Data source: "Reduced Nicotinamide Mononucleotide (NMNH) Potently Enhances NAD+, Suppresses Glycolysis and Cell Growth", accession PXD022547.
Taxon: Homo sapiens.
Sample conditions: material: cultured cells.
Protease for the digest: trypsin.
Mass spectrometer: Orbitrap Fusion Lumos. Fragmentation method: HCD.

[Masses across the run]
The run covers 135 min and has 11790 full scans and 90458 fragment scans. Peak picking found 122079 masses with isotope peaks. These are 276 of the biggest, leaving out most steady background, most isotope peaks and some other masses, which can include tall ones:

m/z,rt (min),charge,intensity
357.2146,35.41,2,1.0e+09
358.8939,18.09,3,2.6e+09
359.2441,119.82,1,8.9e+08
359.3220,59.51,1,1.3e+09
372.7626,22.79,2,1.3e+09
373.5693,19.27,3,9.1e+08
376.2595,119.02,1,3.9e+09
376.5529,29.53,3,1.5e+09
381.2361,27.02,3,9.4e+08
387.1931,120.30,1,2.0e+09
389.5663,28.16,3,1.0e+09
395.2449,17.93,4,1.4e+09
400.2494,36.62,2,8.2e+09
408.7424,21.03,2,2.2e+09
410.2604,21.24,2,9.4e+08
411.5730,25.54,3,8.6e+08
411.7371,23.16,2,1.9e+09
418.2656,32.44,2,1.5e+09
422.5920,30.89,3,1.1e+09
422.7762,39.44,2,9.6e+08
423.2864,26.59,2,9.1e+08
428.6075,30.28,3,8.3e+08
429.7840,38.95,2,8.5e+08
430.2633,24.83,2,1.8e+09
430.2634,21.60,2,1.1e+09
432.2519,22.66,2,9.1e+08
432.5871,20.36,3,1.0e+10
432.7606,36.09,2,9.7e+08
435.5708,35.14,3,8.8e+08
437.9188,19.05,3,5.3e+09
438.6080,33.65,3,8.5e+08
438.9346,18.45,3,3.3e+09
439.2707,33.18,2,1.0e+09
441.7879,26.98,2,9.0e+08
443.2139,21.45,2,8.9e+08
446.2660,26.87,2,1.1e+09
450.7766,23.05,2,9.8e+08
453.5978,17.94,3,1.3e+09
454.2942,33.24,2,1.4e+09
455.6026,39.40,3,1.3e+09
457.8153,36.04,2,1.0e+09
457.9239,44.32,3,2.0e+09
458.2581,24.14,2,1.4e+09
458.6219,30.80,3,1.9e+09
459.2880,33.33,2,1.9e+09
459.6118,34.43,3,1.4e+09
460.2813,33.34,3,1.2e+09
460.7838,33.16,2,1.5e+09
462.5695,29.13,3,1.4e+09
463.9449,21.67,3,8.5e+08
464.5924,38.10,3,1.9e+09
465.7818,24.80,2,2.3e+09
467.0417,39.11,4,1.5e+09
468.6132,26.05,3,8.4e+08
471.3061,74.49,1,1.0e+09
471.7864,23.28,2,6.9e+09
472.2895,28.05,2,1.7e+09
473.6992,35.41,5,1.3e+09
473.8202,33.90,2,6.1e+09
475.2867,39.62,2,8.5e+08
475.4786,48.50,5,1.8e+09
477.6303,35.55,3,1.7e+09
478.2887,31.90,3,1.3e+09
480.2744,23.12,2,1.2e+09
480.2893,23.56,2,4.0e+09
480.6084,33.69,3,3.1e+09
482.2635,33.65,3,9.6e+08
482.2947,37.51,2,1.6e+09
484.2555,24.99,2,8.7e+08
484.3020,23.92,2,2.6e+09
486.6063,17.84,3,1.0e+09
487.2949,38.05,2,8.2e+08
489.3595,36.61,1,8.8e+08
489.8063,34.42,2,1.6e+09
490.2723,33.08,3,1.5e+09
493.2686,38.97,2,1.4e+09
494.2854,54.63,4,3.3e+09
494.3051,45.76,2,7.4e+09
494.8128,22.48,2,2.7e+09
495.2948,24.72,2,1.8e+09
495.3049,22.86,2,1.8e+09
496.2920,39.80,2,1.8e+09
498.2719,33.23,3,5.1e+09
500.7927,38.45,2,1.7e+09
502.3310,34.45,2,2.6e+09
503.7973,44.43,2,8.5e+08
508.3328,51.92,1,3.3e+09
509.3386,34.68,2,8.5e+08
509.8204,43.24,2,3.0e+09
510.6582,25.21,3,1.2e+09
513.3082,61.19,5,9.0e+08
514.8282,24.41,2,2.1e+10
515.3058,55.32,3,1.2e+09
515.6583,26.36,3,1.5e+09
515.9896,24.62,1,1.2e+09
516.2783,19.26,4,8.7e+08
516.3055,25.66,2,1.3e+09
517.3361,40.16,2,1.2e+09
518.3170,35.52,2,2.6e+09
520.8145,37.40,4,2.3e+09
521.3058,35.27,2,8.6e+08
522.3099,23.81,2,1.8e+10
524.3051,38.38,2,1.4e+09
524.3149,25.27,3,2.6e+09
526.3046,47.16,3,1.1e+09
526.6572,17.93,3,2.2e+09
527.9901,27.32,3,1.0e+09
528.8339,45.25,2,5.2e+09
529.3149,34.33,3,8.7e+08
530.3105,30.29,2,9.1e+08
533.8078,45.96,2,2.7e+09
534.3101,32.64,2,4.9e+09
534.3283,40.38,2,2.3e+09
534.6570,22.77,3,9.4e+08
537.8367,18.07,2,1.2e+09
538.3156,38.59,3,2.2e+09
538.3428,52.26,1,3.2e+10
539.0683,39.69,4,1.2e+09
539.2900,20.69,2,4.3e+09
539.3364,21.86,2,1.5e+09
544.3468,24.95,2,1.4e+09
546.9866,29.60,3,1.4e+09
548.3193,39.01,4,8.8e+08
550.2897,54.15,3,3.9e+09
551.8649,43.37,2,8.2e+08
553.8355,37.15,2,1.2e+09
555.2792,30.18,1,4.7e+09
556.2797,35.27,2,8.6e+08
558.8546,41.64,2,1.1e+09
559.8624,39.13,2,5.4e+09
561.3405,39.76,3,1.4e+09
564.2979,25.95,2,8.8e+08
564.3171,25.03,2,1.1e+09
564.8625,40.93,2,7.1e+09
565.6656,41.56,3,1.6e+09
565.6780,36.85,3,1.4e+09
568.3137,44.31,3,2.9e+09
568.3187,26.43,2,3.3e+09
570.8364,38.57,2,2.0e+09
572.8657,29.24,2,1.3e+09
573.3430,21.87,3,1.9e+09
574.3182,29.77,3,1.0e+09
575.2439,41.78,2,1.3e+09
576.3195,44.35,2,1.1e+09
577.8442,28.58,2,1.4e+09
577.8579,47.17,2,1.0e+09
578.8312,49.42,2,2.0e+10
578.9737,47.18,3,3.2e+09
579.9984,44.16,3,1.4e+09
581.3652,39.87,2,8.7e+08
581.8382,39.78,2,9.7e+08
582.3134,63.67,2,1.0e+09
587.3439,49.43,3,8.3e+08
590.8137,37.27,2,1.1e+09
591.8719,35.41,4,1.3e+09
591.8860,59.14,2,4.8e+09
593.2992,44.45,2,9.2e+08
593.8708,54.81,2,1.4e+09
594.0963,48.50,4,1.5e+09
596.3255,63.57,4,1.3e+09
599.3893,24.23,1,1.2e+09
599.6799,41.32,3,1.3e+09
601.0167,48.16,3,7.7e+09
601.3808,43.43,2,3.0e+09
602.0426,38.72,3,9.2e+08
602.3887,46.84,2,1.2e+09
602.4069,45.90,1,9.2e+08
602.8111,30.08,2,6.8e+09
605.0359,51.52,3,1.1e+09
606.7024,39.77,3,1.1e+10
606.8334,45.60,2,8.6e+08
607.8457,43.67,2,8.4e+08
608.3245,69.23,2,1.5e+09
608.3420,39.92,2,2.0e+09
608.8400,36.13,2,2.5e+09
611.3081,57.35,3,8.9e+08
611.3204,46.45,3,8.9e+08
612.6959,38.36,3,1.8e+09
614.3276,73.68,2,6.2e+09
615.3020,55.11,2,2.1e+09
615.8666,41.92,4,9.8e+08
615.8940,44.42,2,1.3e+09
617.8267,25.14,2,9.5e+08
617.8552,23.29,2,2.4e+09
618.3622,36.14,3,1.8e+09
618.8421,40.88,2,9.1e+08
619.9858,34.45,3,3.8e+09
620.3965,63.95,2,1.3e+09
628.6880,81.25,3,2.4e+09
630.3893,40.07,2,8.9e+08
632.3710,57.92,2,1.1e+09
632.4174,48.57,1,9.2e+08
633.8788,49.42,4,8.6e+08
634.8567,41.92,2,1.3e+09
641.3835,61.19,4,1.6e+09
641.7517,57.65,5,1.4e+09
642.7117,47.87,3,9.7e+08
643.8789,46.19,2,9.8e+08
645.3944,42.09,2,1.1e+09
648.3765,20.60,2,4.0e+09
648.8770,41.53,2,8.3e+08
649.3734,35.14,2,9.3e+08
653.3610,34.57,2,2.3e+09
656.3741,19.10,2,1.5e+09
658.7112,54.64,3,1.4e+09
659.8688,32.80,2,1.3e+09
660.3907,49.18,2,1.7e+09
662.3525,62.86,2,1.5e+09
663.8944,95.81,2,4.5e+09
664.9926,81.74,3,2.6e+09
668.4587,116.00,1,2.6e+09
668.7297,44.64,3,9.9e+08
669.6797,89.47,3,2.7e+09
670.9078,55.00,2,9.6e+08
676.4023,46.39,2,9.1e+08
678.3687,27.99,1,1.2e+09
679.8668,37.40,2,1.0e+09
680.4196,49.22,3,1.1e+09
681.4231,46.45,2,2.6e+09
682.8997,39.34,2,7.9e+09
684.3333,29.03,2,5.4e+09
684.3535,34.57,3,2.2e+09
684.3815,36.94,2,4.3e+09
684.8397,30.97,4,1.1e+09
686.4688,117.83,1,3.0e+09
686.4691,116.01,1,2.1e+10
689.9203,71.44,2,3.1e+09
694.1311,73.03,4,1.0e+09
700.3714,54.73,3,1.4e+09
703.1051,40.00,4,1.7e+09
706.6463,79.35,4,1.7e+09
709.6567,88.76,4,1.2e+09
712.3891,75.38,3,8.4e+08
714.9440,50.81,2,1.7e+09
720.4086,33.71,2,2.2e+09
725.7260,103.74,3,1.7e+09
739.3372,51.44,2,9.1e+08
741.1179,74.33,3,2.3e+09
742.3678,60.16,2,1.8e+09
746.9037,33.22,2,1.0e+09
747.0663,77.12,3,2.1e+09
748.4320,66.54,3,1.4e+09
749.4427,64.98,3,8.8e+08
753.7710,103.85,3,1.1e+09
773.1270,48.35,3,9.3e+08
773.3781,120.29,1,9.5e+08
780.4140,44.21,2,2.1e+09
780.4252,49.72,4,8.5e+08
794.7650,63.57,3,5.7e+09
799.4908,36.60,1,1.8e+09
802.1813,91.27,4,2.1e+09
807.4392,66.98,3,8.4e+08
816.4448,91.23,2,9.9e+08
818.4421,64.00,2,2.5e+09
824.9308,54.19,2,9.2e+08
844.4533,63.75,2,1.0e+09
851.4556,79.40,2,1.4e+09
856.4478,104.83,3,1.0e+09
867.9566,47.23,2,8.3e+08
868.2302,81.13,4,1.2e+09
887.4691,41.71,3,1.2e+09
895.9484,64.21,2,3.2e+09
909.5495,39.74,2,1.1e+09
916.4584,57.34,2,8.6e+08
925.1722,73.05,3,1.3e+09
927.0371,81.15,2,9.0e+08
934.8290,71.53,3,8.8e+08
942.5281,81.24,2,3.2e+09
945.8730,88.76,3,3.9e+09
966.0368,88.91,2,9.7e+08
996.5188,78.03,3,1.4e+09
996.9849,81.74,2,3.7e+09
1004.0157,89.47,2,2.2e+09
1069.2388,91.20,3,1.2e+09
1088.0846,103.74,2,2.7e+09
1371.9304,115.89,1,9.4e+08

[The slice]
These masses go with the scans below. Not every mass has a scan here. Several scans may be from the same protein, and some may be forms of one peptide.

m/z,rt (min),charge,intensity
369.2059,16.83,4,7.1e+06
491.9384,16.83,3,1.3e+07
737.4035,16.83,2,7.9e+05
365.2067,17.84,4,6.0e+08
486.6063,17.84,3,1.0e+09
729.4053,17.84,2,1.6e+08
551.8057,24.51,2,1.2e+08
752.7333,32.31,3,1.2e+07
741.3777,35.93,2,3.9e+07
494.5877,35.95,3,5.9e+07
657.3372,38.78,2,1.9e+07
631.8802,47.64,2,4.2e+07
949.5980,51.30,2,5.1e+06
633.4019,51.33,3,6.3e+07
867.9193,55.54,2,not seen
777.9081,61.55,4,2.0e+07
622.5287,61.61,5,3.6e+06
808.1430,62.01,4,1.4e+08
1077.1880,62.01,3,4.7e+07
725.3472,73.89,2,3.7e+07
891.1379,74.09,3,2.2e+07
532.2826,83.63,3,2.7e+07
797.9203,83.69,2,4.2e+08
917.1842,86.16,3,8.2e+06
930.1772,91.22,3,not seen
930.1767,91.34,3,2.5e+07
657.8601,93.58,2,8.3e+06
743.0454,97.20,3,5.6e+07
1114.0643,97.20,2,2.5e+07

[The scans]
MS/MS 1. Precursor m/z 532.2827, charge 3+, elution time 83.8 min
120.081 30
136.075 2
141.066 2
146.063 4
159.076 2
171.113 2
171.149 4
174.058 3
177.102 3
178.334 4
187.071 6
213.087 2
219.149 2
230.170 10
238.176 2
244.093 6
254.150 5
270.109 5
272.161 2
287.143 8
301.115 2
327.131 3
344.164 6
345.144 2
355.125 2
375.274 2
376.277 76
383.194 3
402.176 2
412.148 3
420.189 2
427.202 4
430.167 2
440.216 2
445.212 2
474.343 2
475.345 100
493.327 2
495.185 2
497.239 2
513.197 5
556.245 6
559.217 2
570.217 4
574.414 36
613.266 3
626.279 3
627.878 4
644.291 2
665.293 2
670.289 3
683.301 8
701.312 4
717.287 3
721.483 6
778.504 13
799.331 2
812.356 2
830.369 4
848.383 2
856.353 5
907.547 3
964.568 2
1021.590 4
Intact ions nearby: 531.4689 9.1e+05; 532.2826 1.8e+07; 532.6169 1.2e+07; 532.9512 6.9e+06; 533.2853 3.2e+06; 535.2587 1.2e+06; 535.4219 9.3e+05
Top hit: [Acetyl]-MLGTEGGEGFVVK[TMT6plex] [secure, 99%]
From: Heterogeneous nuclear ribonucleoprotein H (HNRNPH1, P31943)
Annotated peaks:
- y_1, 376.277
- y_2, 475.345
- y_2++, 238.176
- y_3, 574.414
- y_4, 721.483
- y_5, 778.504
- y_6, 907.547
- y_7, 964.568
- y_8, 1021.590
- b_1, 174.058
- b_2, 287.143
- b_3, 344.164
- b_4, 445.212
- b_4-H2O, 427.202
- b_5-H2O, 556.245
- b_6-H2O, 613.266
- b_7-H2O, 670.289
- b_8-H2O, 799.331
- b_9-H2O, 856.353
- a_1, 146.063
- int GT-H2O, 141.066
- int GT, 159.076
- int LG, 171.113
- int EG, 187.071
- int EGG, 244.093
- int LGT-H2O, 254.150
- int LGT, 272.161
- int GGEG, 301.115
- int GTEG, 345.144
- Imm-F, 120.081
- intact tag, 230.170

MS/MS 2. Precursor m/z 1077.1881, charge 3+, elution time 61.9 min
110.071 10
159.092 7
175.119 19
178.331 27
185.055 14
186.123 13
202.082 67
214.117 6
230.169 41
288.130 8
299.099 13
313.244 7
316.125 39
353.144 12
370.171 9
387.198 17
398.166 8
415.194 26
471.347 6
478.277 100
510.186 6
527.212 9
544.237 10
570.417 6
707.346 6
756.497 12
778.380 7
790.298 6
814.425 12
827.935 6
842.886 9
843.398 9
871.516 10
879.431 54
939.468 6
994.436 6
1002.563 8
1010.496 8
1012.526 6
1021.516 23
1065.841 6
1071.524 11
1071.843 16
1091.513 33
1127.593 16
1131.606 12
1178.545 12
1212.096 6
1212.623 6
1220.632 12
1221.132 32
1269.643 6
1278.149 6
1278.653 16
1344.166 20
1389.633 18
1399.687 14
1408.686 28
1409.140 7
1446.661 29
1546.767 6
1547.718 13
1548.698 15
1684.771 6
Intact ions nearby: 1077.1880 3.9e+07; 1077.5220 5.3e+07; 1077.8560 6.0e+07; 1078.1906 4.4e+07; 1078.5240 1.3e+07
Top hit: SNNVEMDWVLK[TMT6plex]HTGPNSPDTANDGFVR [secure, 99%]
From: Heterogeneous nuclear ribonucleoprotein H (HNRNPH1, P31943)
Annotated peaks:
- y_1, 175.119
- y_4, 478.277
- y_6, 707.346
- y_7, 778.380
- y_8, 879.431
- y_10, 1091.513
- y_11, 1178.545
- y_13, 1389.633
- y_14, 1446.661
- y_15, 1547.718
- y_16, 1684.771
- y_16++, 842.886
- y_17++, 1021.516
- y_19++, 1127.593
- y_20++, 1220.632
- y_21++, 1278.149
- b_2, 202.082
- b_3, 316.125
- b_4, 415.194
- b_5, 544.237
- b_7, 790.298
- y_21-NH3++, 1269.643
- b_2-NH3, 185.055
- b_3-NH3, 299.099
- b_4-NH3, 398.166
- b_5-NH3, 527.212
- a_3, 288.130
- a_4, 387.198
- int NV-CO, 186.123
- int NV, 214.117
- int TGPN, 370.171
- int LK[TMT6plex], 471.347
- int VLK[TMT6plex], 570.417
- int WVLK[TMT6plex], 756.497
- Imm-H, 110.071
- Imm-W, 159.092
- intact tag, 230.169
- y_20++ 13C, 1221.132
- y_21++ 13C, 1278.653

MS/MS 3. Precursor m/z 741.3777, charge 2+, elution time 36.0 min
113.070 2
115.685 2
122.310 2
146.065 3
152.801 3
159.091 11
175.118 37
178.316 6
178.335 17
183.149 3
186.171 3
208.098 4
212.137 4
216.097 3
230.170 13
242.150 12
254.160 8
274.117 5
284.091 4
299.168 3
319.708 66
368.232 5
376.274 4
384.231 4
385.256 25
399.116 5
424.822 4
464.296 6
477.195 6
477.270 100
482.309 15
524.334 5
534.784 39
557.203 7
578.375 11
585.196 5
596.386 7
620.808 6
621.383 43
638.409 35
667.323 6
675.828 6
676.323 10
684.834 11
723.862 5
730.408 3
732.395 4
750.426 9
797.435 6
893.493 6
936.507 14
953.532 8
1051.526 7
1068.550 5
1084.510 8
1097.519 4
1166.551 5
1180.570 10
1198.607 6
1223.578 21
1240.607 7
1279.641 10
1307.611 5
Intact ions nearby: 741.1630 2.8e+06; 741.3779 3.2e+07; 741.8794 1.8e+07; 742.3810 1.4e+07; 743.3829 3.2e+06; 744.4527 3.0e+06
Top hit: IQGDDWEPRPLR [secure, 99%]
From: BAG family molecular chaperone regulator 3 (BAG3, O95817)
Annotated peaks:
- y_1, 175.118
- y_3, 385.256
- y_5, 638.409
- y_6++, 384.231
- y_7, 953.532
- y_7++, 477.270
- y_8, 1068.550
- y_8++, 534.784
- y_10, 1240.607
- y_10++, 620.808
- y_11++, 684.834
- b_2, 242.150
- b_3, 299.168
- y_3-NH3, 368.232
- y_4-NH3, 524.334
- y_5-NH3, 621.383
- y_6-NH3, 750.426
- y_7-NH3, 936.507
- y_8-NH3, 1051.526
- y_9-NH3, 1166.551
- y_10-NH3, 1223.578
- y_11-H2O++, 675.828
- y_11-NH3++, 676.323
- int PR, 254.160
- int PRPL, 464.296
- Imm-W, 159.091

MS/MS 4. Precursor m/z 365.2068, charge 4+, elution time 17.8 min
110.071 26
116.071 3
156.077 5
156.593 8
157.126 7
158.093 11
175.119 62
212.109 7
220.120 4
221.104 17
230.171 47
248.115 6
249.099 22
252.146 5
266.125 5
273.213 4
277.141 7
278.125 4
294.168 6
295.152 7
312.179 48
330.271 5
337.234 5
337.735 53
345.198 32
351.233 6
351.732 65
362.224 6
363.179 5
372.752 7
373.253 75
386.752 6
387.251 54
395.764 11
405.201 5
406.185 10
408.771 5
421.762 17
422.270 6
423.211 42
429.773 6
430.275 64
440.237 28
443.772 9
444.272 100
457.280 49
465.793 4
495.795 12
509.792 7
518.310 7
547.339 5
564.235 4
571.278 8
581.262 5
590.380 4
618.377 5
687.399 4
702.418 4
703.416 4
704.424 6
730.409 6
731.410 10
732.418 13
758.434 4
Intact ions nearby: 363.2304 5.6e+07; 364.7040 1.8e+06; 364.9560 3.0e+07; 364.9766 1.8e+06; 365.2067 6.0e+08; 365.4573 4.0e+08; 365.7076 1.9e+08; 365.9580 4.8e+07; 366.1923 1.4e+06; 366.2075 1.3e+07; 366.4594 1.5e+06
Top hit: [TMT6plex]-DK[TMT6plex]ANMQHR [secure, 99%]
From: Heterogeneous nuclear ribonucleoprotein H (HNRNPH1, P31943) (or a close relative)
Annotated peaks:
- y_1, 175.119
- y_2, 312.179
- y_2++, 156.593
- y_3, 440.237
- y_4, 571.278
- b_1, 345.198
- b_2++, 351.732
- b_3++, 387.251
- b_4++, 444.272
- b_5++, 509.792
- y_1-NH3, 158.093
- y_2-H2O, 294.168
- y_2-NH3, 295.152
- y_3-NH3, 423.211
- y_3-NH3++, 212.109
- int QH, 266.125
- Imm-H, 110.071
- intact tag, 230.171

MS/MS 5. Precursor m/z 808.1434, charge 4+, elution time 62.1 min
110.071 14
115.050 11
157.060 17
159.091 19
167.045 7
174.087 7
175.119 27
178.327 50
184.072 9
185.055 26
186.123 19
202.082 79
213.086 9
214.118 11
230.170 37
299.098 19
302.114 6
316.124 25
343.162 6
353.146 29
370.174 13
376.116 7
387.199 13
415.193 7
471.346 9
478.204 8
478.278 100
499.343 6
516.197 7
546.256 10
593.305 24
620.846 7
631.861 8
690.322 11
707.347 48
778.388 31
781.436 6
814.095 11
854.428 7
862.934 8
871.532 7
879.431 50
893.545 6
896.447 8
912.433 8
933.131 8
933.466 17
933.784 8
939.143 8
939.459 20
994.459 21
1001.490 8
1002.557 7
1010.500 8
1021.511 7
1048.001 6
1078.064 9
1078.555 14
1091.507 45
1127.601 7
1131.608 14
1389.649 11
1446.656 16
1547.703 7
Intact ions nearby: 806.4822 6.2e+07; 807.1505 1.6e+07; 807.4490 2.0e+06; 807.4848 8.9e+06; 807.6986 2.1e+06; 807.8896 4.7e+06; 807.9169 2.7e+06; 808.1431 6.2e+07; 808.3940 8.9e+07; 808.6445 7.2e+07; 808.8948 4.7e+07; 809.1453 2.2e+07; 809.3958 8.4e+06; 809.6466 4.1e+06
Same neutral mass as scan 2, at another charge and at about the same time. Shared peaks include that scan's y_7, y_8, y_10, y_13, y_14, y_15, y_17++ and y_19++.
Top hit: SNNVEMDWVLK[TMT6plex]HTGPNSPDTANDGFVR [secure, 99%]
From: Heterogeneous nuclear ribonucleoprotein H (HNRNPH1, P31943)
Annotated peaks:
- y_1, 175.119
- y_4, 478.278
- y_5, 593.305
- y_6, 707.347
- y_7, 778.388
- y_8, 879.431
- y_9, 994.459
- y_10, 1091.507
- y_10++, 546.256
- y_13, 1389.649
- y_14, 1446.656
- y_15, 1547.703
- y_17++, 1021.511
- y_18++, 1078.064
- y_19++, 1127.601
- y_20+++, 814.095
- y_23+++, 939.143
- b_2, 202.082
- b_3, 316.124
- b_4, 415.193
- y_6-NH3, 690.322
- b_2-H2O, 184.072
- b_2-NH3, 185.055
- b_3-NH3, 299.098
- a_2, 174.087
- a_4, 387.199
- int NV-CO, 186.123
- int PD, 213.086
- int NV, 214.118
- int DW, 302.114
- int NVE, 343.162
- int TGPN, 370.174
- int EMD, 376.116
- int LK[TMT6plex], 471.346
- Imm-H, 110.071
- Imm-W, 159.091
- intact tag, 230.170

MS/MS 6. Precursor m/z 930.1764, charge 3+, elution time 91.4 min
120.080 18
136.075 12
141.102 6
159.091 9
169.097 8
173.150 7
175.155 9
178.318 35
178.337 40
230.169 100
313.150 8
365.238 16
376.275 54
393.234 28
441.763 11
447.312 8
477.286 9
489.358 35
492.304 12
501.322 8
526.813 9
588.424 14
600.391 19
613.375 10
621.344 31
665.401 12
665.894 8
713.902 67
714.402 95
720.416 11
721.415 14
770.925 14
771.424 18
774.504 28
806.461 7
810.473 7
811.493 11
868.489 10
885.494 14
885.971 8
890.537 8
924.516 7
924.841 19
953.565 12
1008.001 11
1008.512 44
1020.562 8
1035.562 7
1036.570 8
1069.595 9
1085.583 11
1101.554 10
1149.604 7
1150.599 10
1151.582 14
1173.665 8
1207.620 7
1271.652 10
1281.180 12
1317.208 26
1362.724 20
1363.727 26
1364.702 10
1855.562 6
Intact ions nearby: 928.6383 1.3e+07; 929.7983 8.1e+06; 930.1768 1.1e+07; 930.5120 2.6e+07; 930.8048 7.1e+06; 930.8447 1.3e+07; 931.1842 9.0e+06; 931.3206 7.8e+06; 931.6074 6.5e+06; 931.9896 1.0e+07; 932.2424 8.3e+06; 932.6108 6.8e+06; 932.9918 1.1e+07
Top hit: [TMT6plex]-YVEVFK[TMT6plex]SN[Deamidated]NVEMDWVLK[TMT6plex] [probable, 95%]
From: Heterogeneous nuclear ribonucleoprotein H (HNRNPH1, P31943)
Annotated peaks:
- y_1, 376.275
- y_2, 489.358
- y_3, 588.424
- y_4, 774.504
- y_6, 1020.562
- y_7, 1149.604
- y_9, 1362.724
- b_1, 393.234
- b_2, 492.304
- b_3, 621.344
- b_4, 720.416
- b_8++, 713.902
- b_9++, 770.925
- b_13++, 1008.001
- b_15++, 1150.599
- a_1, 365.238
- parent-NH3+++, 924.516
- Imm-F, 120.080
- Imm-Y, 136.075
- Imm-W, 159.091
- intact tag, 230.169
- b_8++ 13C, 714.402
- b_9++ 13C, 771.424
- y_9 13C, 1363.727

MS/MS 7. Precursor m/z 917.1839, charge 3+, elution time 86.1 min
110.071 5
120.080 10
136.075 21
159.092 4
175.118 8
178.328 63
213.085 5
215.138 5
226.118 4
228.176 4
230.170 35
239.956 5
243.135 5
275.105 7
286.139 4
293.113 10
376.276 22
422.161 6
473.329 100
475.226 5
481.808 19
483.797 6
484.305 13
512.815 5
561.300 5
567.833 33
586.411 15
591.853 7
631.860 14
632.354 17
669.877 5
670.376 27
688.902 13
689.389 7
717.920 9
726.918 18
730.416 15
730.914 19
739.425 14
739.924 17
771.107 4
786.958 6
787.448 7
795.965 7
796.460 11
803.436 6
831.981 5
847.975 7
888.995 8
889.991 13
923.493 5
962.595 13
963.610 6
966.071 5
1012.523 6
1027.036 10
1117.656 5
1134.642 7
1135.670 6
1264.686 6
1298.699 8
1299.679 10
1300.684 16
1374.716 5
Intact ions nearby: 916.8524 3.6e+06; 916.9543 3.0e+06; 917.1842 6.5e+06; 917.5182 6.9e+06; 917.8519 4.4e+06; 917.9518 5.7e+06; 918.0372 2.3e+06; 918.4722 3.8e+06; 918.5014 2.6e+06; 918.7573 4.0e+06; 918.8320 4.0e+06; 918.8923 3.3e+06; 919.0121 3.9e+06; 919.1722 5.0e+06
Top hit: [TMT6plex]-K[TMT6plex]FLDGDELTLADC[Carbamidomethyl]NLLPK[TMT6plex] [secure, 99%]
From: Chloride intracellular channel protein 5 (CLIC5, Q9NZA1) (or a close relative)
Annotated peaks:
- y_1, 376.276
- y_2, 473.329
- y_3, 586.411
- b_4, 962.595
- b_4++, 481.808
- b_6, 1134.642
- b_6++, 567.833
- b_7++, 632.354
- b_8++, 688.902
- b_9++, 739.425
- b_10++, 795.965
- b_12++, 888.995
- b_9-H2O++, 730.416
- b_9-NH3++, 730.914
- b_10-H2O++, 786.958
- b_10-NH3++, 787.448
- int LT, 215.138
- int EL, 243.135
- int LDG, 286.139
- Imm-F, 120.080
- intact tag, 230.170
- b_9++ 13C, 739.924
- b_10++ 13C, 796.460

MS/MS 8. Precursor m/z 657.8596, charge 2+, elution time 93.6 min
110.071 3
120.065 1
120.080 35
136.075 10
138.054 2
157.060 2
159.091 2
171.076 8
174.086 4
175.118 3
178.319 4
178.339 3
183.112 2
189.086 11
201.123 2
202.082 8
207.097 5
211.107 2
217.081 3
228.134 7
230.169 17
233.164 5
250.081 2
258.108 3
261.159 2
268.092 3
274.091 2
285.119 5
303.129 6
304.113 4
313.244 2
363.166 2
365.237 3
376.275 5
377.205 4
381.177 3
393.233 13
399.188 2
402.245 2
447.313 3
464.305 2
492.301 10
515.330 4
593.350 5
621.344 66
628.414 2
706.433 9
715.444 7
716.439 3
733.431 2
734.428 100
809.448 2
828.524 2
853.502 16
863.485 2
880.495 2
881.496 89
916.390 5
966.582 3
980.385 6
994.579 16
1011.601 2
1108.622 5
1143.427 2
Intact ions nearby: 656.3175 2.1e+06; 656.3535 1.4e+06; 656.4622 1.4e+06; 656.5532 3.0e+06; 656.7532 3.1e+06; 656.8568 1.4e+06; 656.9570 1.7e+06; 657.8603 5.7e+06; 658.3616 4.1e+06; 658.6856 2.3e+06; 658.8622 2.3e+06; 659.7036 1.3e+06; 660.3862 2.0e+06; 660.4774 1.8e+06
Top hit: [TMT6plex]-YVELFLNST [secure, 99%]
From: Heterogeneous nuclear ribonucleoprotein H (HNRNPH1, P31943) (or a close relative)
Annotated peaks:
- y_1, 120.065
- y_2, 207.097
- b_1, 393.233
- b_2, 492.301
- b_3, 621.344
- b_4, 734.428
- b_5, 881.496
- b_6, 994.579
- b_7, 1108.622
- y_2-H2O, 189.086
- y_3-H2O, 303.129
- y_3-NH3, 304.113
- b_5-H2O, 863.485
- a_1, 365.237
- a_2, 464.305
- a_3, 593.350
- a_4, 706.433
- a_5, 853.502
- a_6, 966.582
- int NS-CO, 174.086
- int NS, 202.082
- int LN, 228.134
- int LF-CO, 233.164
- int LF, 261.159
- Imm-F, 120.080
- Imm-Y, 136.075
- intact tag, 230.169

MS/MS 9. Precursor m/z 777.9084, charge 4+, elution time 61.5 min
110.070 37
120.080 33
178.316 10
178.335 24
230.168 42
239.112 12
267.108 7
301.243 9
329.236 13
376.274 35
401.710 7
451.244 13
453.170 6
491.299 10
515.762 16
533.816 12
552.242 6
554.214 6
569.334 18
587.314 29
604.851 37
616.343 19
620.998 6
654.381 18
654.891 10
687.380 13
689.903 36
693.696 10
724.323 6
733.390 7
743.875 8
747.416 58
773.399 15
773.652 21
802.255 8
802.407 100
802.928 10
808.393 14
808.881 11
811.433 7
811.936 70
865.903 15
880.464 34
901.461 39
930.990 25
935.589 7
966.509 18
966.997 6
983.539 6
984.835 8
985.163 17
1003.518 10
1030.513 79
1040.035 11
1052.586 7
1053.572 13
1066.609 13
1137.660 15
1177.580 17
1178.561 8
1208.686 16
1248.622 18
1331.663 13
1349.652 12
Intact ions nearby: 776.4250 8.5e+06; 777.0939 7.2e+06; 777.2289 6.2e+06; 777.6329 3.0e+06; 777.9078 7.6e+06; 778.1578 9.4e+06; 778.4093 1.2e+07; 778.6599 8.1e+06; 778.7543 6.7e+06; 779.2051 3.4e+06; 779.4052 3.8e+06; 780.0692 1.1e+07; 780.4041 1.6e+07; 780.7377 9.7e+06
Top hit: [TMT6plex]-VTGEADVEFATHEDAVAAMSK[TMT6plex]DK[TMT6plex] [secure, 98%]
From: Heterogeneous nuclear ribonucleoprotein H (HNRNPH1, P31943)
Annotated peaks:
- y_1, 376.274
- y_2, 491.299
- y_4, 935.589
- y_5, 1066.609
- y_5++, 533.816
- y_6, 1137.660
- y_6++, 569.334
- y_7, 1208.686
- y_7++, 604.851
- y_8++, 654.381
- y_9++, 689.903
- y_10++, 747.416
- y_11++, 811.936
- y_12++, 880.464
- y_12+++, 587.314
- y_13++, 930.990
- y_13+++, 620.998
- y_14++, 966.509
- y_15++, 1040.035
- y_15+++, 693.696
- b_1, 329.236
- b_4, 616.343
- b_5, 687.380
- b_6, 802.407
- b_8, 1030.513
- b_9, 1177.580
- b_10, 1248.622
- b_11, 1349.652
- b_12++, 743.875
- b_13++, 808.393
- b_14++, 865.903
- y_11-H2O++, 802.928
- b_11-H2O, 1331.663
- a_1, 301.243
- parent-H2O++++, 773.399
- parent-NH3++++, 773.652
- int TH, 239.112
- int HE, 267.108
- int HEDA, 453.170
- Imm-H, 110.070
- Imm-F, 120.080
- intact tag, 230.168

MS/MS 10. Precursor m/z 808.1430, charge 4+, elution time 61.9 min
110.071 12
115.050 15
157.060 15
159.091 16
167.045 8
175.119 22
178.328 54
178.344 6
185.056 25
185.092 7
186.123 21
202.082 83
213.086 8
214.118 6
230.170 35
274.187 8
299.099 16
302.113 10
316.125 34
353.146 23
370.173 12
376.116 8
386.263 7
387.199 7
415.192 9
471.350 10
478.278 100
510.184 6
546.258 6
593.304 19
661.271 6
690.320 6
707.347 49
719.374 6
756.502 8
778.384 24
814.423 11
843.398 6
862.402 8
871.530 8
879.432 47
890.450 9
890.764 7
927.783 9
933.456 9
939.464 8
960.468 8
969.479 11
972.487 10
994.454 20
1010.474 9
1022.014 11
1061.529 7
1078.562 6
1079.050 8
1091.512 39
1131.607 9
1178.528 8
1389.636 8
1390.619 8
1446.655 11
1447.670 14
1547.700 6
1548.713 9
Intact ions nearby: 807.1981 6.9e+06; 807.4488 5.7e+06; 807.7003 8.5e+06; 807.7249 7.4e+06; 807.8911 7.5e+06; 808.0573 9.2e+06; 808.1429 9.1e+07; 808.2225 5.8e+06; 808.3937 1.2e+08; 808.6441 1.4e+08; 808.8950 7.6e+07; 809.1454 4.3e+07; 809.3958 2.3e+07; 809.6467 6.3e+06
The same neutral mass as scan 2, at another charge and at about the same time. Recurring here: scan 2's y_6, y_7, y_8, y_10, y_11, y_13, y_14 and y_15.
Top hit: SNNVEMDWVLK[TMT6plex]HTGPNSPDTANDGFVR [secure, 99%]
From: Heterogeneous nuclear ribonucleoprotein H (HNRNPH1, P31943)
Annotated peaks:
- y_1, 175.119
- y_2, 274.187
- y_4, 478.278
- y_5, 593.304
- y_6, 707.347
- y_7, 778.384
- y_8, 879.432
- y_9, 994.454
- y_10, 1091.512
- y_10++, 546.258
- y_11, 1178.528
- y_13, 1389.636
- y_14, 1446.655
- y_15, 1547.700
- b_2, 202.082
- b_3, 316.125
- b_4, 415.192
- b_15++, 969.479
- y_6-NH3, 690.320
- y_8-NH3, 862.402
- b_2-NH3, 185.056
- b_3-NH3, 299.099
- b_15-H2O++, 960.468
- b_17-NH3++, 1061.529
- a_4, 387.199
- int SP, 185.092
- int NV-CO, 186.123
- int PD, 213.086
- int NV, 214.118
- int DW, 302.113
- int TGPN, 370.173
- int EMD, 376.116
- int LK[TMT6plex], 471.350
- Imm-H, 110.071
- Imm-W, 159.091
- intact tag, 230.170
- y_14 13C, 1447.670
- y_15 13C, 1548.713

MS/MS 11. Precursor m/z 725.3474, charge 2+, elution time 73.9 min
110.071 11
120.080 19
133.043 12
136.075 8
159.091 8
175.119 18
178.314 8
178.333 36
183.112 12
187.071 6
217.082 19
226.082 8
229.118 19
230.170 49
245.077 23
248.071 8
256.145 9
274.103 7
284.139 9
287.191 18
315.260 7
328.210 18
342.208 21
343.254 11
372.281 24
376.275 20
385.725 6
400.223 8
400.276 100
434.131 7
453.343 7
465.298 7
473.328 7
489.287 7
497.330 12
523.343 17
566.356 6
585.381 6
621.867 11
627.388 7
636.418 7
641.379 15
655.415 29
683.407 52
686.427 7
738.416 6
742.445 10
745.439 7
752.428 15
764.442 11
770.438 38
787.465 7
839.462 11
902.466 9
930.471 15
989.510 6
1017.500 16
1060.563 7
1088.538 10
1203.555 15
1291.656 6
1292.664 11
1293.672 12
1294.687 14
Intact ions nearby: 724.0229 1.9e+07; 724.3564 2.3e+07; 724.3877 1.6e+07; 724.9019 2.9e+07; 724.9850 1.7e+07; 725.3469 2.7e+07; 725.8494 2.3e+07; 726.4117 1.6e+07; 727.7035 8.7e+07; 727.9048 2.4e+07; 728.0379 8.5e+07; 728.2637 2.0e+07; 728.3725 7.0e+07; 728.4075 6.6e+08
Top hit: [TMT6plex]-GLPWSC[Carbamidomethyl]SADEV [secure, 99%]
From: Heterogeneous nuclear ribonucleoprotein H (HNRNPH1, P31943) (or a close relative)
Annotated peaks:
- b_1, 287.191
- b_2, 400.276
- b_3, 497.330
- b_4, 683.407
- b_5, 770.438
- b_6, 930.471
- b_7, 1017.500
- b_8, 1088.538
- b_9, 1203.555
- y_2-H2O, 229.118
- b_5-H2O, 752.428
- a_2, 372.281
- a_4, 655.415
- a_5, 742.445
- a_7, 989.510
- int SAD, 274.103
- int C[Carbamidomethyl]SAD, 434.131
- Imm-C(cam), 133.043
- Imm-W, 159.091
- intact tag, 230.170

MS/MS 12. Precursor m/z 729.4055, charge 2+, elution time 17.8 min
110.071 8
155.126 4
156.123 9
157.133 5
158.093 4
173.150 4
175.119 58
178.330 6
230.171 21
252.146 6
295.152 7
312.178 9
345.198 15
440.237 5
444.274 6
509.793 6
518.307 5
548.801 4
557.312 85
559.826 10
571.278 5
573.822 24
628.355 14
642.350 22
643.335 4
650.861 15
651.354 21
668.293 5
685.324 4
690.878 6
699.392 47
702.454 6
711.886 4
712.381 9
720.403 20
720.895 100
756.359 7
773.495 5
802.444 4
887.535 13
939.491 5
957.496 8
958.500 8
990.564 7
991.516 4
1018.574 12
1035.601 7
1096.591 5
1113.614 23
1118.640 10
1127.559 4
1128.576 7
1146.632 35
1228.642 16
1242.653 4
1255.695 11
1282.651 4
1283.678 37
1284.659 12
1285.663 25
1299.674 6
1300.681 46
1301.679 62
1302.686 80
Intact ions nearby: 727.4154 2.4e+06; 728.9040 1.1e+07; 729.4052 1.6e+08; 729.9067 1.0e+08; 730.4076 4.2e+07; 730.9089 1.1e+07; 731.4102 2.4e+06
The same neutral mass as scan 4, in a different charge state and at about the same time. Shared peaks include scan 4's b_1, b_4++, b_5++, y_1, y_2, y_3 and y_4.
Top hit: [TMT6plex]-DK[TMT6plex]ANMQHR [secure, 99%]
From: Heterogeneous nuclear ribonucleoprotein H (HNRNPH1, P31943) (or a close relative)
Annotated peaks:
- y_1, 175.119
- y_2, 312.178
- y_3, 440.237
- y_4, 571.278
- y_5, 685.324
- y_6, 756.359
- y_7, 1113.614
- y_7++, 557.312
- b_1, 345.198
- b_2, 702.454
- b_3, 773.495
- b_4, 887.535
- b_4++, 444.274
- b_5, 1018.574
- b_5++, 509.793
- b_6, 1146.632
- b_6++, 573.822
- b_7++, 642.350
- y_1-NH3, 158.093
- y_2-NH3, 295.152
- y_5-NH3, 668.293
- y_7-NH3, 1096.591
- y_7-NH3++, 548.801
- a_6, 1118.640
- parent-H2O++, 720.403
- parent-NH3++, 720.895
- Imm-H, 110.071
- intact tag, 230.171

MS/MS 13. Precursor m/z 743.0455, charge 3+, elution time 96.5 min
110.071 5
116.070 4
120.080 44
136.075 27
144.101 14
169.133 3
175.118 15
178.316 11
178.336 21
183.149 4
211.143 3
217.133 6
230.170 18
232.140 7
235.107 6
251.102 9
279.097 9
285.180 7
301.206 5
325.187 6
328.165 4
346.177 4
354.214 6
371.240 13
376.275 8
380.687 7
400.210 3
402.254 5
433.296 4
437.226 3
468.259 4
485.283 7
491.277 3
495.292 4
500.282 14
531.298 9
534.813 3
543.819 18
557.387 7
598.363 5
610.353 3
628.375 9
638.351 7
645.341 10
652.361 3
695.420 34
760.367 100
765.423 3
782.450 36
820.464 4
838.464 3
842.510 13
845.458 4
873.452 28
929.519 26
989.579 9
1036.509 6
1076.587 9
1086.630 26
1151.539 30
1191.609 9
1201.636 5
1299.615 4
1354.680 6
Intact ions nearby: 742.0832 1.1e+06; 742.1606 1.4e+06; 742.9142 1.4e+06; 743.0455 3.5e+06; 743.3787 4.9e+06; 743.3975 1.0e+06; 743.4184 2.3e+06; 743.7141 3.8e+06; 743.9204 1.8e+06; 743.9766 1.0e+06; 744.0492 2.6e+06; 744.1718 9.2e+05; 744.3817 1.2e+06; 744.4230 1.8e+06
Top hit: [TMT6plex]-ATENDIYN[Deamidated]FFSPLNPVR [secure, 99%]
From: Heterogeneous nuclear ribonucleoprotein H (HNRNPH1, P31943) (or a close relative)
Annotated peaks:
- y_1, 175.118
- y_3, 371.240
- y_4, 485.283
- y_5, 598.363
- y_6, 695.420
- y_7, 782.450
- y_8, 929.519
- y_9, 1076.587
- y_10, 1191.609
- y_11, 1354.680
- b_1, 301.206
- b_2, 402.254
- b_3, 531.298
- b_4, 645.341
- b_5, 760.367
- b_6, 873.452
- b_7, 1036.509
- b_8, 1151.539
- y_3-NH3, 354.214
- y_4-NH3, 468.259
- y_7-NH3, 765.423
- a_6, 845.458
- int PL-CO, 183.149
- int PL, 211.143
- int FS, 235.107
- int YN[Deamidated]-CO, 251.102
- int YN[Deamidated], 279.097
- int PLN, 325.187
- Imm-F, 120.080
- Imm-Y, 136.075
- intact tag, 230.170

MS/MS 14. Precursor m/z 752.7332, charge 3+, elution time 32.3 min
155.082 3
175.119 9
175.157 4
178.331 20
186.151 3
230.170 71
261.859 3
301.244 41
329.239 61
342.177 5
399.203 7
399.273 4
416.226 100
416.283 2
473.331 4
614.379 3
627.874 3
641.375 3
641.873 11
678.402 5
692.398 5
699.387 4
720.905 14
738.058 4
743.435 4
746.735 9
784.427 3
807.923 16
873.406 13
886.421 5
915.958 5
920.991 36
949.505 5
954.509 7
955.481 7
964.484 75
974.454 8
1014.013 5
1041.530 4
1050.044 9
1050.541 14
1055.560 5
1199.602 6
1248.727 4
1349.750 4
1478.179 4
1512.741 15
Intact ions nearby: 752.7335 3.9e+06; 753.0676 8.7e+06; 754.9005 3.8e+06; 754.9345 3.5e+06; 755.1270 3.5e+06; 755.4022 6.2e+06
Top hit: [TMT6plex]-VPSEGPK[TMT6plex]ETPSSAN[Deamidated]GPSR [secure, 99%]
From: BAG family molecular chaperone regulator 3 (BAG3, O95817)
Annotated peaks:
- y_1, 175.119
- y_4, 416.226
- y_9, 873.406
- y_10, 974.454
- y_14++, 807.923
- y_16++, 915.958
- y_17++, 964.484
- b_1, 329.239
- b_5, 699.387
- b_8++, 641.873
- b_9++, 692.398
- b_14++, 920.991
- b_15++, 949.505
- b_17++, 1041.530
- y_3-NH3, 342.177
- y_4-NH3, 399.203
- y_17-H2O++, 955.481
- a_1, 301.244
- parent-H2O+++, 746.735
- int GP, 155.082
- intact tag, 230.170

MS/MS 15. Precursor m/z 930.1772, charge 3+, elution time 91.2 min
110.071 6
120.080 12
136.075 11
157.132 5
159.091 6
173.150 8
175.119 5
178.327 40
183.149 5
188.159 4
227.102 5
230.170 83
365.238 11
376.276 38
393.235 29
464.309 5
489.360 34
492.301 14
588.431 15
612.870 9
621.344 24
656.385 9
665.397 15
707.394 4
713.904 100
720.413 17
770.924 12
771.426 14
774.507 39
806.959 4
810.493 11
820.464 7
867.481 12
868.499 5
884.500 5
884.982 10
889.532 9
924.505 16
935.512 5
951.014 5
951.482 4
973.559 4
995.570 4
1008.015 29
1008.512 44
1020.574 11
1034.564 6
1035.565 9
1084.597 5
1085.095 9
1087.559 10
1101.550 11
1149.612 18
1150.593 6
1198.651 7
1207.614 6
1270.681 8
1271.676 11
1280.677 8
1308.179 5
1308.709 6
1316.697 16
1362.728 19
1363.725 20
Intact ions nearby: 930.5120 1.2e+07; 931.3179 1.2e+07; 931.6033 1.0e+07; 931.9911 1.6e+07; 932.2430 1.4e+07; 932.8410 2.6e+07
The same precursor as scan 6 and at about the same time. Shared peaks include that scan's b_15++, y_1, y_2, y_3, y_4, y_6, y_7 and y_9.
Top hit: [TMT6plex]-YVEVFK[TMT6plex]SN[Deamidated]NVEMDWVLK[TMT6plex] [probable, 95%]
From: Heterogeneous nuclear ribonucleoprotein H (HNRNPH1, P31943)
Annotated peaks:
- y_1, 376.276
- y_2, 489.360
- y_3, 588.431
- y_4, 774.507
- y_5, 889.532
- y_6, 1020.574
- y_7, 1149.612
- y_9, 1362.728
- y_14++, 1084.597
- y_16++, 1198.651
- b_1, 393.235
- b_2, 492.301
- b_3, 621.344
- b_4, 720.413
- b_5, 867.481
- b_6++, 612.870
- b_7++, 656.385
- b_8++, 713.904
- b_9++, 770.924
- b_10++, 820.464
- b_11++, 884.982
- b_13++, 1008.015
- b_15++, 1150.593
- a_1, 365.238
- a_2, 464.309
- parent-NH3+++, 924.505
- int FK[TMT6plex]SN[Deamidated], 707.394
- Imm-F, 120.080
- Imm-Y, 136.075
- Imm-W, 159.091
- intact tag, 230.170
- b_9++ 13C, 771.426
- b_13++ 13C, 1008.512
- y_14++ 13C, 1085.095
- y_9 13C, 1363.725

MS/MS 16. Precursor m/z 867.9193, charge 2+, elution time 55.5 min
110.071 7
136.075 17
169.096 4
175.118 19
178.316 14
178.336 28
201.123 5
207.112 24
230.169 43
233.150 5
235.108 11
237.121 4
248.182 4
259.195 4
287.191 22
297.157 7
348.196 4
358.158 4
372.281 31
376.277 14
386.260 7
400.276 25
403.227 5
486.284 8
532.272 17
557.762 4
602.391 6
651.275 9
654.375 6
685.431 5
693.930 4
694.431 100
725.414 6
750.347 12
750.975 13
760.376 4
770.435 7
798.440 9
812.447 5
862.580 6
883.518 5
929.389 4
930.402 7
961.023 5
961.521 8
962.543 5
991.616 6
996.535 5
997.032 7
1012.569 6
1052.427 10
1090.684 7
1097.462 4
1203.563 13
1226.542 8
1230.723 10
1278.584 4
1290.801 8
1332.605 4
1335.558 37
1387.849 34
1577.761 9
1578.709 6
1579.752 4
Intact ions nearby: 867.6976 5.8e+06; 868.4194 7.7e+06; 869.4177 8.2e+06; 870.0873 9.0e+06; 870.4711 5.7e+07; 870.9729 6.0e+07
Compared with scan 11, the neutral mass is about 285.14 Da heavier. Recurring here: that scan's b_1, b_2, b_5 and b_9.
Top hit: [TMT6plex]-GLPWSC[Carbamidomethyl]SADEVQ[Deamidated]R [secure, 98%]
From: Heterogeneous nuclear ribonucleoprotein H (HNRNPH1, P31943)
Annotated peaks:
- y_1, 175.118
- y_3, 403.227
- y_4, 532.272
- y_9, 1052.427
- y_11, 1335.558
- b_1, 287.191
- b_2, 400.276
- b_5, 770.435
- b_9, 1203.563
- b_10, 1332.605
- a_1, 259.195
- a_2, 372.281
- int EVQ[Deamidated], 358.158
- intact tag, 230.169

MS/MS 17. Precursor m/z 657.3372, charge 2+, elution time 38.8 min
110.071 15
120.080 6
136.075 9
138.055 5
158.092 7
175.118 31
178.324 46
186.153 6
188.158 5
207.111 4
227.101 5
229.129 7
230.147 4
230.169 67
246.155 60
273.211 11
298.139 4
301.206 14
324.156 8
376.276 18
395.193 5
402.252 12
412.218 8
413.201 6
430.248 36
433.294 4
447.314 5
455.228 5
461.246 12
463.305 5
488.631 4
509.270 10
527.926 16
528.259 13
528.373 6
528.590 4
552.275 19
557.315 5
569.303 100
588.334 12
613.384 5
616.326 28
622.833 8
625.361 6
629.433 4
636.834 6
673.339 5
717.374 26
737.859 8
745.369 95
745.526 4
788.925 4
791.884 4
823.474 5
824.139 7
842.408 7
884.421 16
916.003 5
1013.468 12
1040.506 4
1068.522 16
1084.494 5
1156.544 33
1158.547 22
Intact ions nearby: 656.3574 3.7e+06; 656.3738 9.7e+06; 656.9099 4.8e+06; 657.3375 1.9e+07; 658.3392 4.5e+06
Top hit: [TMT6plex]-AEWEPPEAR [secure, 99%]
From: Xaa-Arg dipeptidase (PM20D2, Q8IYS1)
Annotated peaks:
- y_1, 175.118
- y_2, 246.155
- y_5, 569.303
- y_7, 884.421
- y_8, 1013.468
- b_1, 301.206
- b_2, 430.248
- b_3, 616.326
- b_4, 745.369
- b_7, 1068.522
- y_1-NH3, 158.092
- y_2-NH3, 229.129
- y_4-NH3, 455.228
- y_5-NH3, 552.275
- a_1, 273.211
- a_2, 402.252
- a_3, 588.334
- a_4, 717.374
- int EP, 227.101
- int PEA, 298.139
- int EPP, 324.156
- int PPEA, 395.193
- intact tag, 230.169

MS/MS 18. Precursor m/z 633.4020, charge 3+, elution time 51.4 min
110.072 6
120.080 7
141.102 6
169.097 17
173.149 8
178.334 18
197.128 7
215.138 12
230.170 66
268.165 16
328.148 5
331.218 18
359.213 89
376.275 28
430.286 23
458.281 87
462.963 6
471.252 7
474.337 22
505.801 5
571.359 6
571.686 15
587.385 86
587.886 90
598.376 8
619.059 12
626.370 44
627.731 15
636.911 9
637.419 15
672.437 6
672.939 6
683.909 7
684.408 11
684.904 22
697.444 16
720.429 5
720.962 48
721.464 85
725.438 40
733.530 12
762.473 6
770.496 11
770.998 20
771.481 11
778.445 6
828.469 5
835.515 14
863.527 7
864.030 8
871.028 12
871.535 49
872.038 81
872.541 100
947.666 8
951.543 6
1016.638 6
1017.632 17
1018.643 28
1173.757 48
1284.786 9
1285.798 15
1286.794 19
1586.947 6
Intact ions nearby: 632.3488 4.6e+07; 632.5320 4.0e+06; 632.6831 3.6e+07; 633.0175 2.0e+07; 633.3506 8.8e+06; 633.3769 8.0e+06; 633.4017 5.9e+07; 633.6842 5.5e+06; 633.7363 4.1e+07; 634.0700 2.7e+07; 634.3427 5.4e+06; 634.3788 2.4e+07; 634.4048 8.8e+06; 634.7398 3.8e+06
Top hit: [TMT6plex]-EVPAVPETLK[TMT6plex]K[TMT6plex] [secure, 99%]
From: Large ribosomal subunit protein uL30 (RPL7, P18124)
Annotated peaks:
- y_1, 376.275
- y_2, 733.530
- y_4, 947.666
- y_4++, 474.337
- y_6, 1173.757
- y_6++, 587.385
- y_7++, 636.911
- y_8++, 672.437
- y_9++, 720.962
- y_10++, 770.496
- b_1, 359.213
- b_2, 458.281
- b_4, 626.370
- b_5, 725.438
- b_7, 951.543
- a_1, 331.218
- a_2, 430.286
- a_4, 598.376
- a_5, 697.444
- parent-NH3+++, 627.731
- int VPA, 268.165
- int PET, 328.148
- intact tag, 230.170
- y_6++ 13C, 587.886
- y_8++ 13C, 672.939
- y_10++ 13C, 770.998

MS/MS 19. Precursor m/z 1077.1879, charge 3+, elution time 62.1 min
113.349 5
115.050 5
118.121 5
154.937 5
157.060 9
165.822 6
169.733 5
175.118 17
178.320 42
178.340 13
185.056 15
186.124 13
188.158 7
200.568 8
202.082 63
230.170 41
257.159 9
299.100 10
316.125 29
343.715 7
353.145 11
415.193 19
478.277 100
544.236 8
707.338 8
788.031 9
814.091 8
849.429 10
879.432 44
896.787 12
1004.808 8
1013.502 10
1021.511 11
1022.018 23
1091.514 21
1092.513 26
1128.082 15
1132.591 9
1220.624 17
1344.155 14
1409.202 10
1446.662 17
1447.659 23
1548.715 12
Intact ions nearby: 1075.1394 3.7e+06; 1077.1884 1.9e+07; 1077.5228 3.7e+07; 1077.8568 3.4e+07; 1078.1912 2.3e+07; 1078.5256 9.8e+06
The same precursor as scan 2 and at about the same time. Recurring here: scan 2's b_5, y_1, y_4, y_8, y_10, y_14, y_17++ and y_20++.
Top hit: SNNVEMDWVLK[TMT6plex]HTGPNSPDTANDGFVR [probable, 90%]
From: Heterogeneous nuclear ribonucleoprotein H (HNRNPH1, P31943)
Annotated peaks:
- y_1, 175.118
- y_4, 478.277
- y_8, 879.432
- y_10, 1091.514
- y_14, 1446.662
- y_17++, 1021.511
- y_20++, 1220.624
- b_2, 202.082
- b_3, 316.125
- b_4, 415.193
- b_5, 544.236
- y_2-NH3, 257.159
- b_2-NH3, 185.056
- b_3-NH3, 299.100
- intact tag, 230.170
- y_17++ 13C, 1022.018
- y_10 13C, 1092.513
- y_14 13C, 1447.659

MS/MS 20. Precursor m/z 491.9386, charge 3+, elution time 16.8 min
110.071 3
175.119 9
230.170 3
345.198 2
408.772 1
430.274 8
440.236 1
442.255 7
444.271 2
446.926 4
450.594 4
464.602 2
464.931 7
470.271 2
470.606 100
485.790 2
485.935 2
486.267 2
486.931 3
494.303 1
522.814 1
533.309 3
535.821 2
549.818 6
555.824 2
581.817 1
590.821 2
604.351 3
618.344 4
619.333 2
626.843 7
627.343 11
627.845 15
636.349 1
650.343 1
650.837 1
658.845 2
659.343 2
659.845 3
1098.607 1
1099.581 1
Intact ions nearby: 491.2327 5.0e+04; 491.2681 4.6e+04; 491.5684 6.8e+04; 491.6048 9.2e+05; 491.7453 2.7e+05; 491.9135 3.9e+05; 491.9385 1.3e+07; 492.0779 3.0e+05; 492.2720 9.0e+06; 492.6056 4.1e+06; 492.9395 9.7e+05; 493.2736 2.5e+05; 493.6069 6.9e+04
Relative to scan 4, the neutral mass is about 16.00 Da heavier. The peaks in common include scan 4's b_1, b_4++, y_1 and y_3.
Top hit: [TMT6plex]-DK[TMT6plex]ANM[Oxidation]QHR [probable, 90%]
From: Heterogeneous nuclear ribonucleoprotein H (HNRNPH1, P31943) (or a close relative)
Annotated peaks:
- y_1, 175.119
- y_3, 440.236
- b_1, 345.198
- b_4++, 444.271
- b_6++, 581.817
- b_7++, 650.343
- parent-CH4SO+++, 470.606
- parent-H2O+++, 485.935
- parent-NH3+++, 486.267
- Imm-H, 110.071
- intact tag, 230.170

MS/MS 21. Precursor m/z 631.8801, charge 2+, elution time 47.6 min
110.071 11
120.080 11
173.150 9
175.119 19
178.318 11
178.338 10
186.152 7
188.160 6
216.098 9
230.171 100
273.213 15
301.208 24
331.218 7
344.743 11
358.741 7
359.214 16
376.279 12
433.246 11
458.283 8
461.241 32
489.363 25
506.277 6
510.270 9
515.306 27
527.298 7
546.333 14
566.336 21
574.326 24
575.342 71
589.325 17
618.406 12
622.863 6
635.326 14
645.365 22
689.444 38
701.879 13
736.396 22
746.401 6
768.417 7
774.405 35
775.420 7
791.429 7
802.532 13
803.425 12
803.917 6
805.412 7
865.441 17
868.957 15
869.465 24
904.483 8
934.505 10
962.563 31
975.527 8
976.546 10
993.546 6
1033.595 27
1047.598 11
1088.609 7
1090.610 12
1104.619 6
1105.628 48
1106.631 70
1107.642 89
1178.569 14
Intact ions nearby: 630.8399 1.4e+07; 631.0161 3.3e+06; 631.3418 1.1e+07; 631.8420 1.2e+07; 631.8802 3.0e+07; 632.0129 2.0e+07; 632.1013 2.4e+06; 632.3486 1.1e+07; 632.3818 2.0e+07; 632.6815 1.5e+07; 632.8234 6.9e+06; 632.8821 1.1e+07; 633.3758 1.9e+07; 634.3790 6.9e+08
Top hit: RRNFAELK[TMT6plex] [secure, 98%]
From: Large ribosomal subunit protein uL30 (RPL7, P18124)
Annotated peaks:
- y_1, 376.279
- y_2, 489.363
- y_3, 618.406
- y_4, 689.444
- b_4, 574.326
- b_5, 645.365
- b_6, 774.405
- a_4, 546.333
- int FAEL, 461.241
- Imm-F, 120.080
- intact tag, 230.171

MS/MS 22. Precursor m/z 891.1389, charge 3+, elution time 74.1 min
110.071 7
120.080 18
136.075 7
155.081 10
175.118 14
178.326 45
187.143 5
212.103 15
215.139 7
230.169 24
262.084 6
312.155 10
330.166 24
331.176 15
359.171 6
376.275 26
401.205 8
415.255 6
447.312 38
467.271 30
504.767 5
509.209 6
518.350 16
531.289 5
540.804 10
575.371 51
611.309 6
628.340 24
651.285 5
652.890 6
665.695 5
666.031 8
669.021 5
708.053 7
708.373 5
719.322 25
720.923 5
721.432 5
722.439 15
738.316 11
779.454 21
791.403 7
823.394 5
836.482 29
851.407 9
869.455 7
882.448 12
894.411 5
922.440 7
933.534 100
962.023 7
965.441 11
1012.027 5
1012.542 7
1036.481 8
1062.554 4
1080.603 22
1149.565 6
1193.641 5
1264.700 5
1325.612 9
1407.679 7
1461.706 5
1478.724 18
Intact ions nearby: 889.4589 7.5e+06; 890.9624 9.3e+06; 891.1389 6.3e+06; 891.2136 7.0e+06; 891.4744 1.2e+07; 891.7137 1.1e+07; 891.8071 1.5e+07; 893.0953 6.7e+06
Top hit: none found

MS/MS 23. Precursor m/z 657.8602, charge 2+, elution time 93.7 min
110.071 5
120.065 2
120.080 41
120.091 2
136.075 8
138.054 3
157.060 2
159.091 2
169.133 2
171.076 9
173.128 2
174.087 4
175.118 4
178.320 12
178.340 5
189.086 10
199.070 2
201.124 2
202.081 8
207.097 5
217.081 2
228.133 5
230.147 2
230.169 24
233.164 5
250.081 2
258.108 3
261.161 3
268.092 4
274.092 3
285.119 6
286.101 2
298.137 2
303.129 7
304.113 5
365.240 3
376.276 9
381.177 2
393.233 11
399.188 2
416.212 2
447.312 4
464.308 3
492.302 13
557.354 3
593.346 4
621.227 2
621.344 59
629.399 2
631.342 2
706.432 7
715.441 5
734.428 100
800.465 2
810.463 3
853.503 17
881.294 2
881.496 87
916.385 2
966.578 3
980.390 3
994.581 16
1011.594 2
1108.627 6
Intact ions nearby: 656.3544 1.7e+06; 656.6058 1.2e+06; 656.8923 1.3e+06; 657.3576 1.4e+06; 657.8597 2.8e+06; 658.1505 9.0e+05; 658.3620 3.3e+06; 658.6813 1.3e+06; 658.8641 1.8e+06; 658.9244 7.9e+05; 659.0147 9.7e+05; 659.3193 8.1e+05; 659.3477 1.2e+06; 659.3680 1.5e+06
Same precursor as scan 8 and at about the same time. The peaks in common include that scan's b_2, b_3, b_4, b_5, b_6, b_7, y_1 and y_2.
Top hit: [TMT6plex]-YVELFLNST [secure, 99%]
From: Heterogeneous nuclear ribonucleoprotein H (HNRNPH1, P31943) (or a close relative)
Annotated peaks:
- y_1, 120.065
- y_2, 207.097
- b_1, 393.233
- b_2, 492.302
- b_3, 621.344
- b_4, 734.428
- b_5, 881.496
- b_6, 994.581
- b_7, 1108.627
- y_2-H2O, 189.086
- y_3-H2O, 303.129
- y_3-NH3, 304.113
- y_4-H2O, 416.212
- a_1, 365.240
- a_2, 464.308
- a_3, 593.346
- a_4, 706.432
- a_5, 853.503
- int NS-CO, 174.087
- int NS, 202.081
- int LN, 228.133
- int LF-CO, 233.164
- int LF, 261.161
- Imm-F, 120.080
- Imm-Y, 136.075
- intact tag, 230.169

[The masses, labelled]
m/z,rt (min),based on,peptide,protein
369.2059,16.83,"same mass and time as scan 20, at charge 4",[TMT6plex]-DK[TMT6plex]ANM[Oxidation]QHR,HNRNPH1 (or a close relative)
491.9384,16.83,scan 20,[TMT6plex]-DK[TMT6plex]ANM[Oxidation]QHR,HNRNPH1 (or a close relative)
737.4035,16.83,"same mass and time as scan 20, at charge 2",[TMT6plex]-DK[TMT6plex]ANM[Oxidation]QHR,HNRNPH1 (or a close relative)
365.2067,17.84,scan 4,[TMT6plex]-DK[TMT6plex]ANMQHR,HNRNPH1 (or a close relative)
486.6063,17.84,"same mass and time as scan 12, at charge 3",[TMT6plex]-DK[TMT6plex]ANMQHR,HNRNPH1 (or a close relative)
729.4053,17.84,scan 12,[TMT6plex]-DK[TMT6plex]ANMQHR,HNRNPH1 (or a close relative)
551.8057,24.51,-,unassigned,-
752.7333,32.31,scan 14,[TMT6plex]-VPSEGPK[TMT6plex]ETPSSAN[Deamidated]GPSR,BAG3
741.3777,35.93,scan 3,IQGDDWEPRPLR,BAG3
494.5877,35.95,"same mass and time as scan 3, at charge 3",IQGDDWEPRPLR,BAG3
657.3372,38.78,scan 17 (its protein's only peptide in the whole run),[TMT6plex]-AEWEPPEAR,PM20D2 (rests on one peptide)
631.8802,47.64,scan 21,RRNFAELK[TMT6plex],RPL7
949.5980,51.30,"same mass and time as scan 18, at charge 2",[TMT6plex]-EVPAVPETLK[TMT6plex]K[TMT6plex],RPL7
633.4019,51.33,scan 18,[TMT6plex]-EVPAVPETLK[TMT6plex]K[TMT6plex],RPL7
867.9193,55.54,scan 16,[TMT6plex]-GLPWSC[Carbamidomethyl]SADEVQ[Deamidated]R,HNRNPH1
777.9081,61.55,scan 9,[TMT6plex]-VTGEADVEFATHEDAVAAMSK[TMT6plex]DK[TMT6plex],HNRNPH1
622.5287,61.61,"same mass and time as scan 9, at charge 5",[TMT6plex]-VTGEADVEFATHEDAVAAMSK[TMT6plex]DK[TMT6plex],HNRNPH1
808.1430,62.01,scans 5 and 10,SNNVEMDWVLK[TMT6plex]HTGPNSPDTANDGFVR,HNRNPH1
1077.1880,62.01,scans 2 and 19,SNNVEMDWVLK[TMT6plex]HTGPNSPDTANDGFVR,HNRNPH1
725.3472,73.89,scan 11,[TMT6plex]-GLPWSC[Carbamidomethyl]SADEV,HNRNPH1 (or a close relative)
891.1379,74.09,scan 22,unassigned,-
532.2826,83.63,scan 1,[Acetyl]-MLGTEGGEGFVVK[TMT6plex],HNRNPH1
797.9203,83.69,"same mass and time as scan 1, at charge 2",[Acetyl]-MLGTEGGEGFVVK[TMT6plex],HNRNPH1
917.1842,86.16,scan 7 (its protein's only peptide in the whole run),[TMT6plex]-K[TMT6plex]FLDGDELTLADC[Carbamidomethyl]NLLPK[TMT6plex],CLIC5 (or a close relative) (rests on one peptide)
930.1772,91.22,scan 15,[TMT6plex]-YVEVFK[TMT6plex]SN[Deamidated]NVEMDWVLK[TMT6plex],HNRNPH1
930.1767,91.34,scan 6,[TMT6plex]-YVEVFK[TMT6plex]SN[Deamidated]NVEMDWVLK[TMT6plex],HNRNPH1
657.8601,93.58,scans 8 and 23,[TMT6plex]-YVELFLNST,HNRNPH1 (or a close relative)
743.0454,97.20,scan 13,[TMT6plex]-ATENDIYN[Deamidated]FFSPLNPVR,HNRNPH1 (or a close relative)
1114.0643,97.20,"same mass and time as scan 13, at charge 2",[TMT6plex]-ATENDIYN[Deamidated]FFSPLNPVR,HNRNPH1 (or a close relative)

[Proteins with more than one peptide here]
- Scans 1, 2, 4, 5, 6, 8, 9, 10, 11, 12, 13, 15, 16, 19, 20 and 23: 9 peptides of Heterogeneous nuclear ribonucleoprotein H (HNRNPH1, P31943). These scans cover residues 2-14, 17-29, 82-114, 300-316 and 327-364 of its 449 residues. 4 of the peptides could also come from a close relative.
- Scans 3 and 14: 2 peptides of BAG family molecular chaperone regulator 3 (BAG3, O95817). These scans cover residues 54-71 and 250-261 of its 575 residues.
- Scans 18 and 21: 2 peptides of Large ribosomal subunit protein uL30 (RPL7, P18124). These scans cover residues 10-20 and 22-29 of its 248 residues.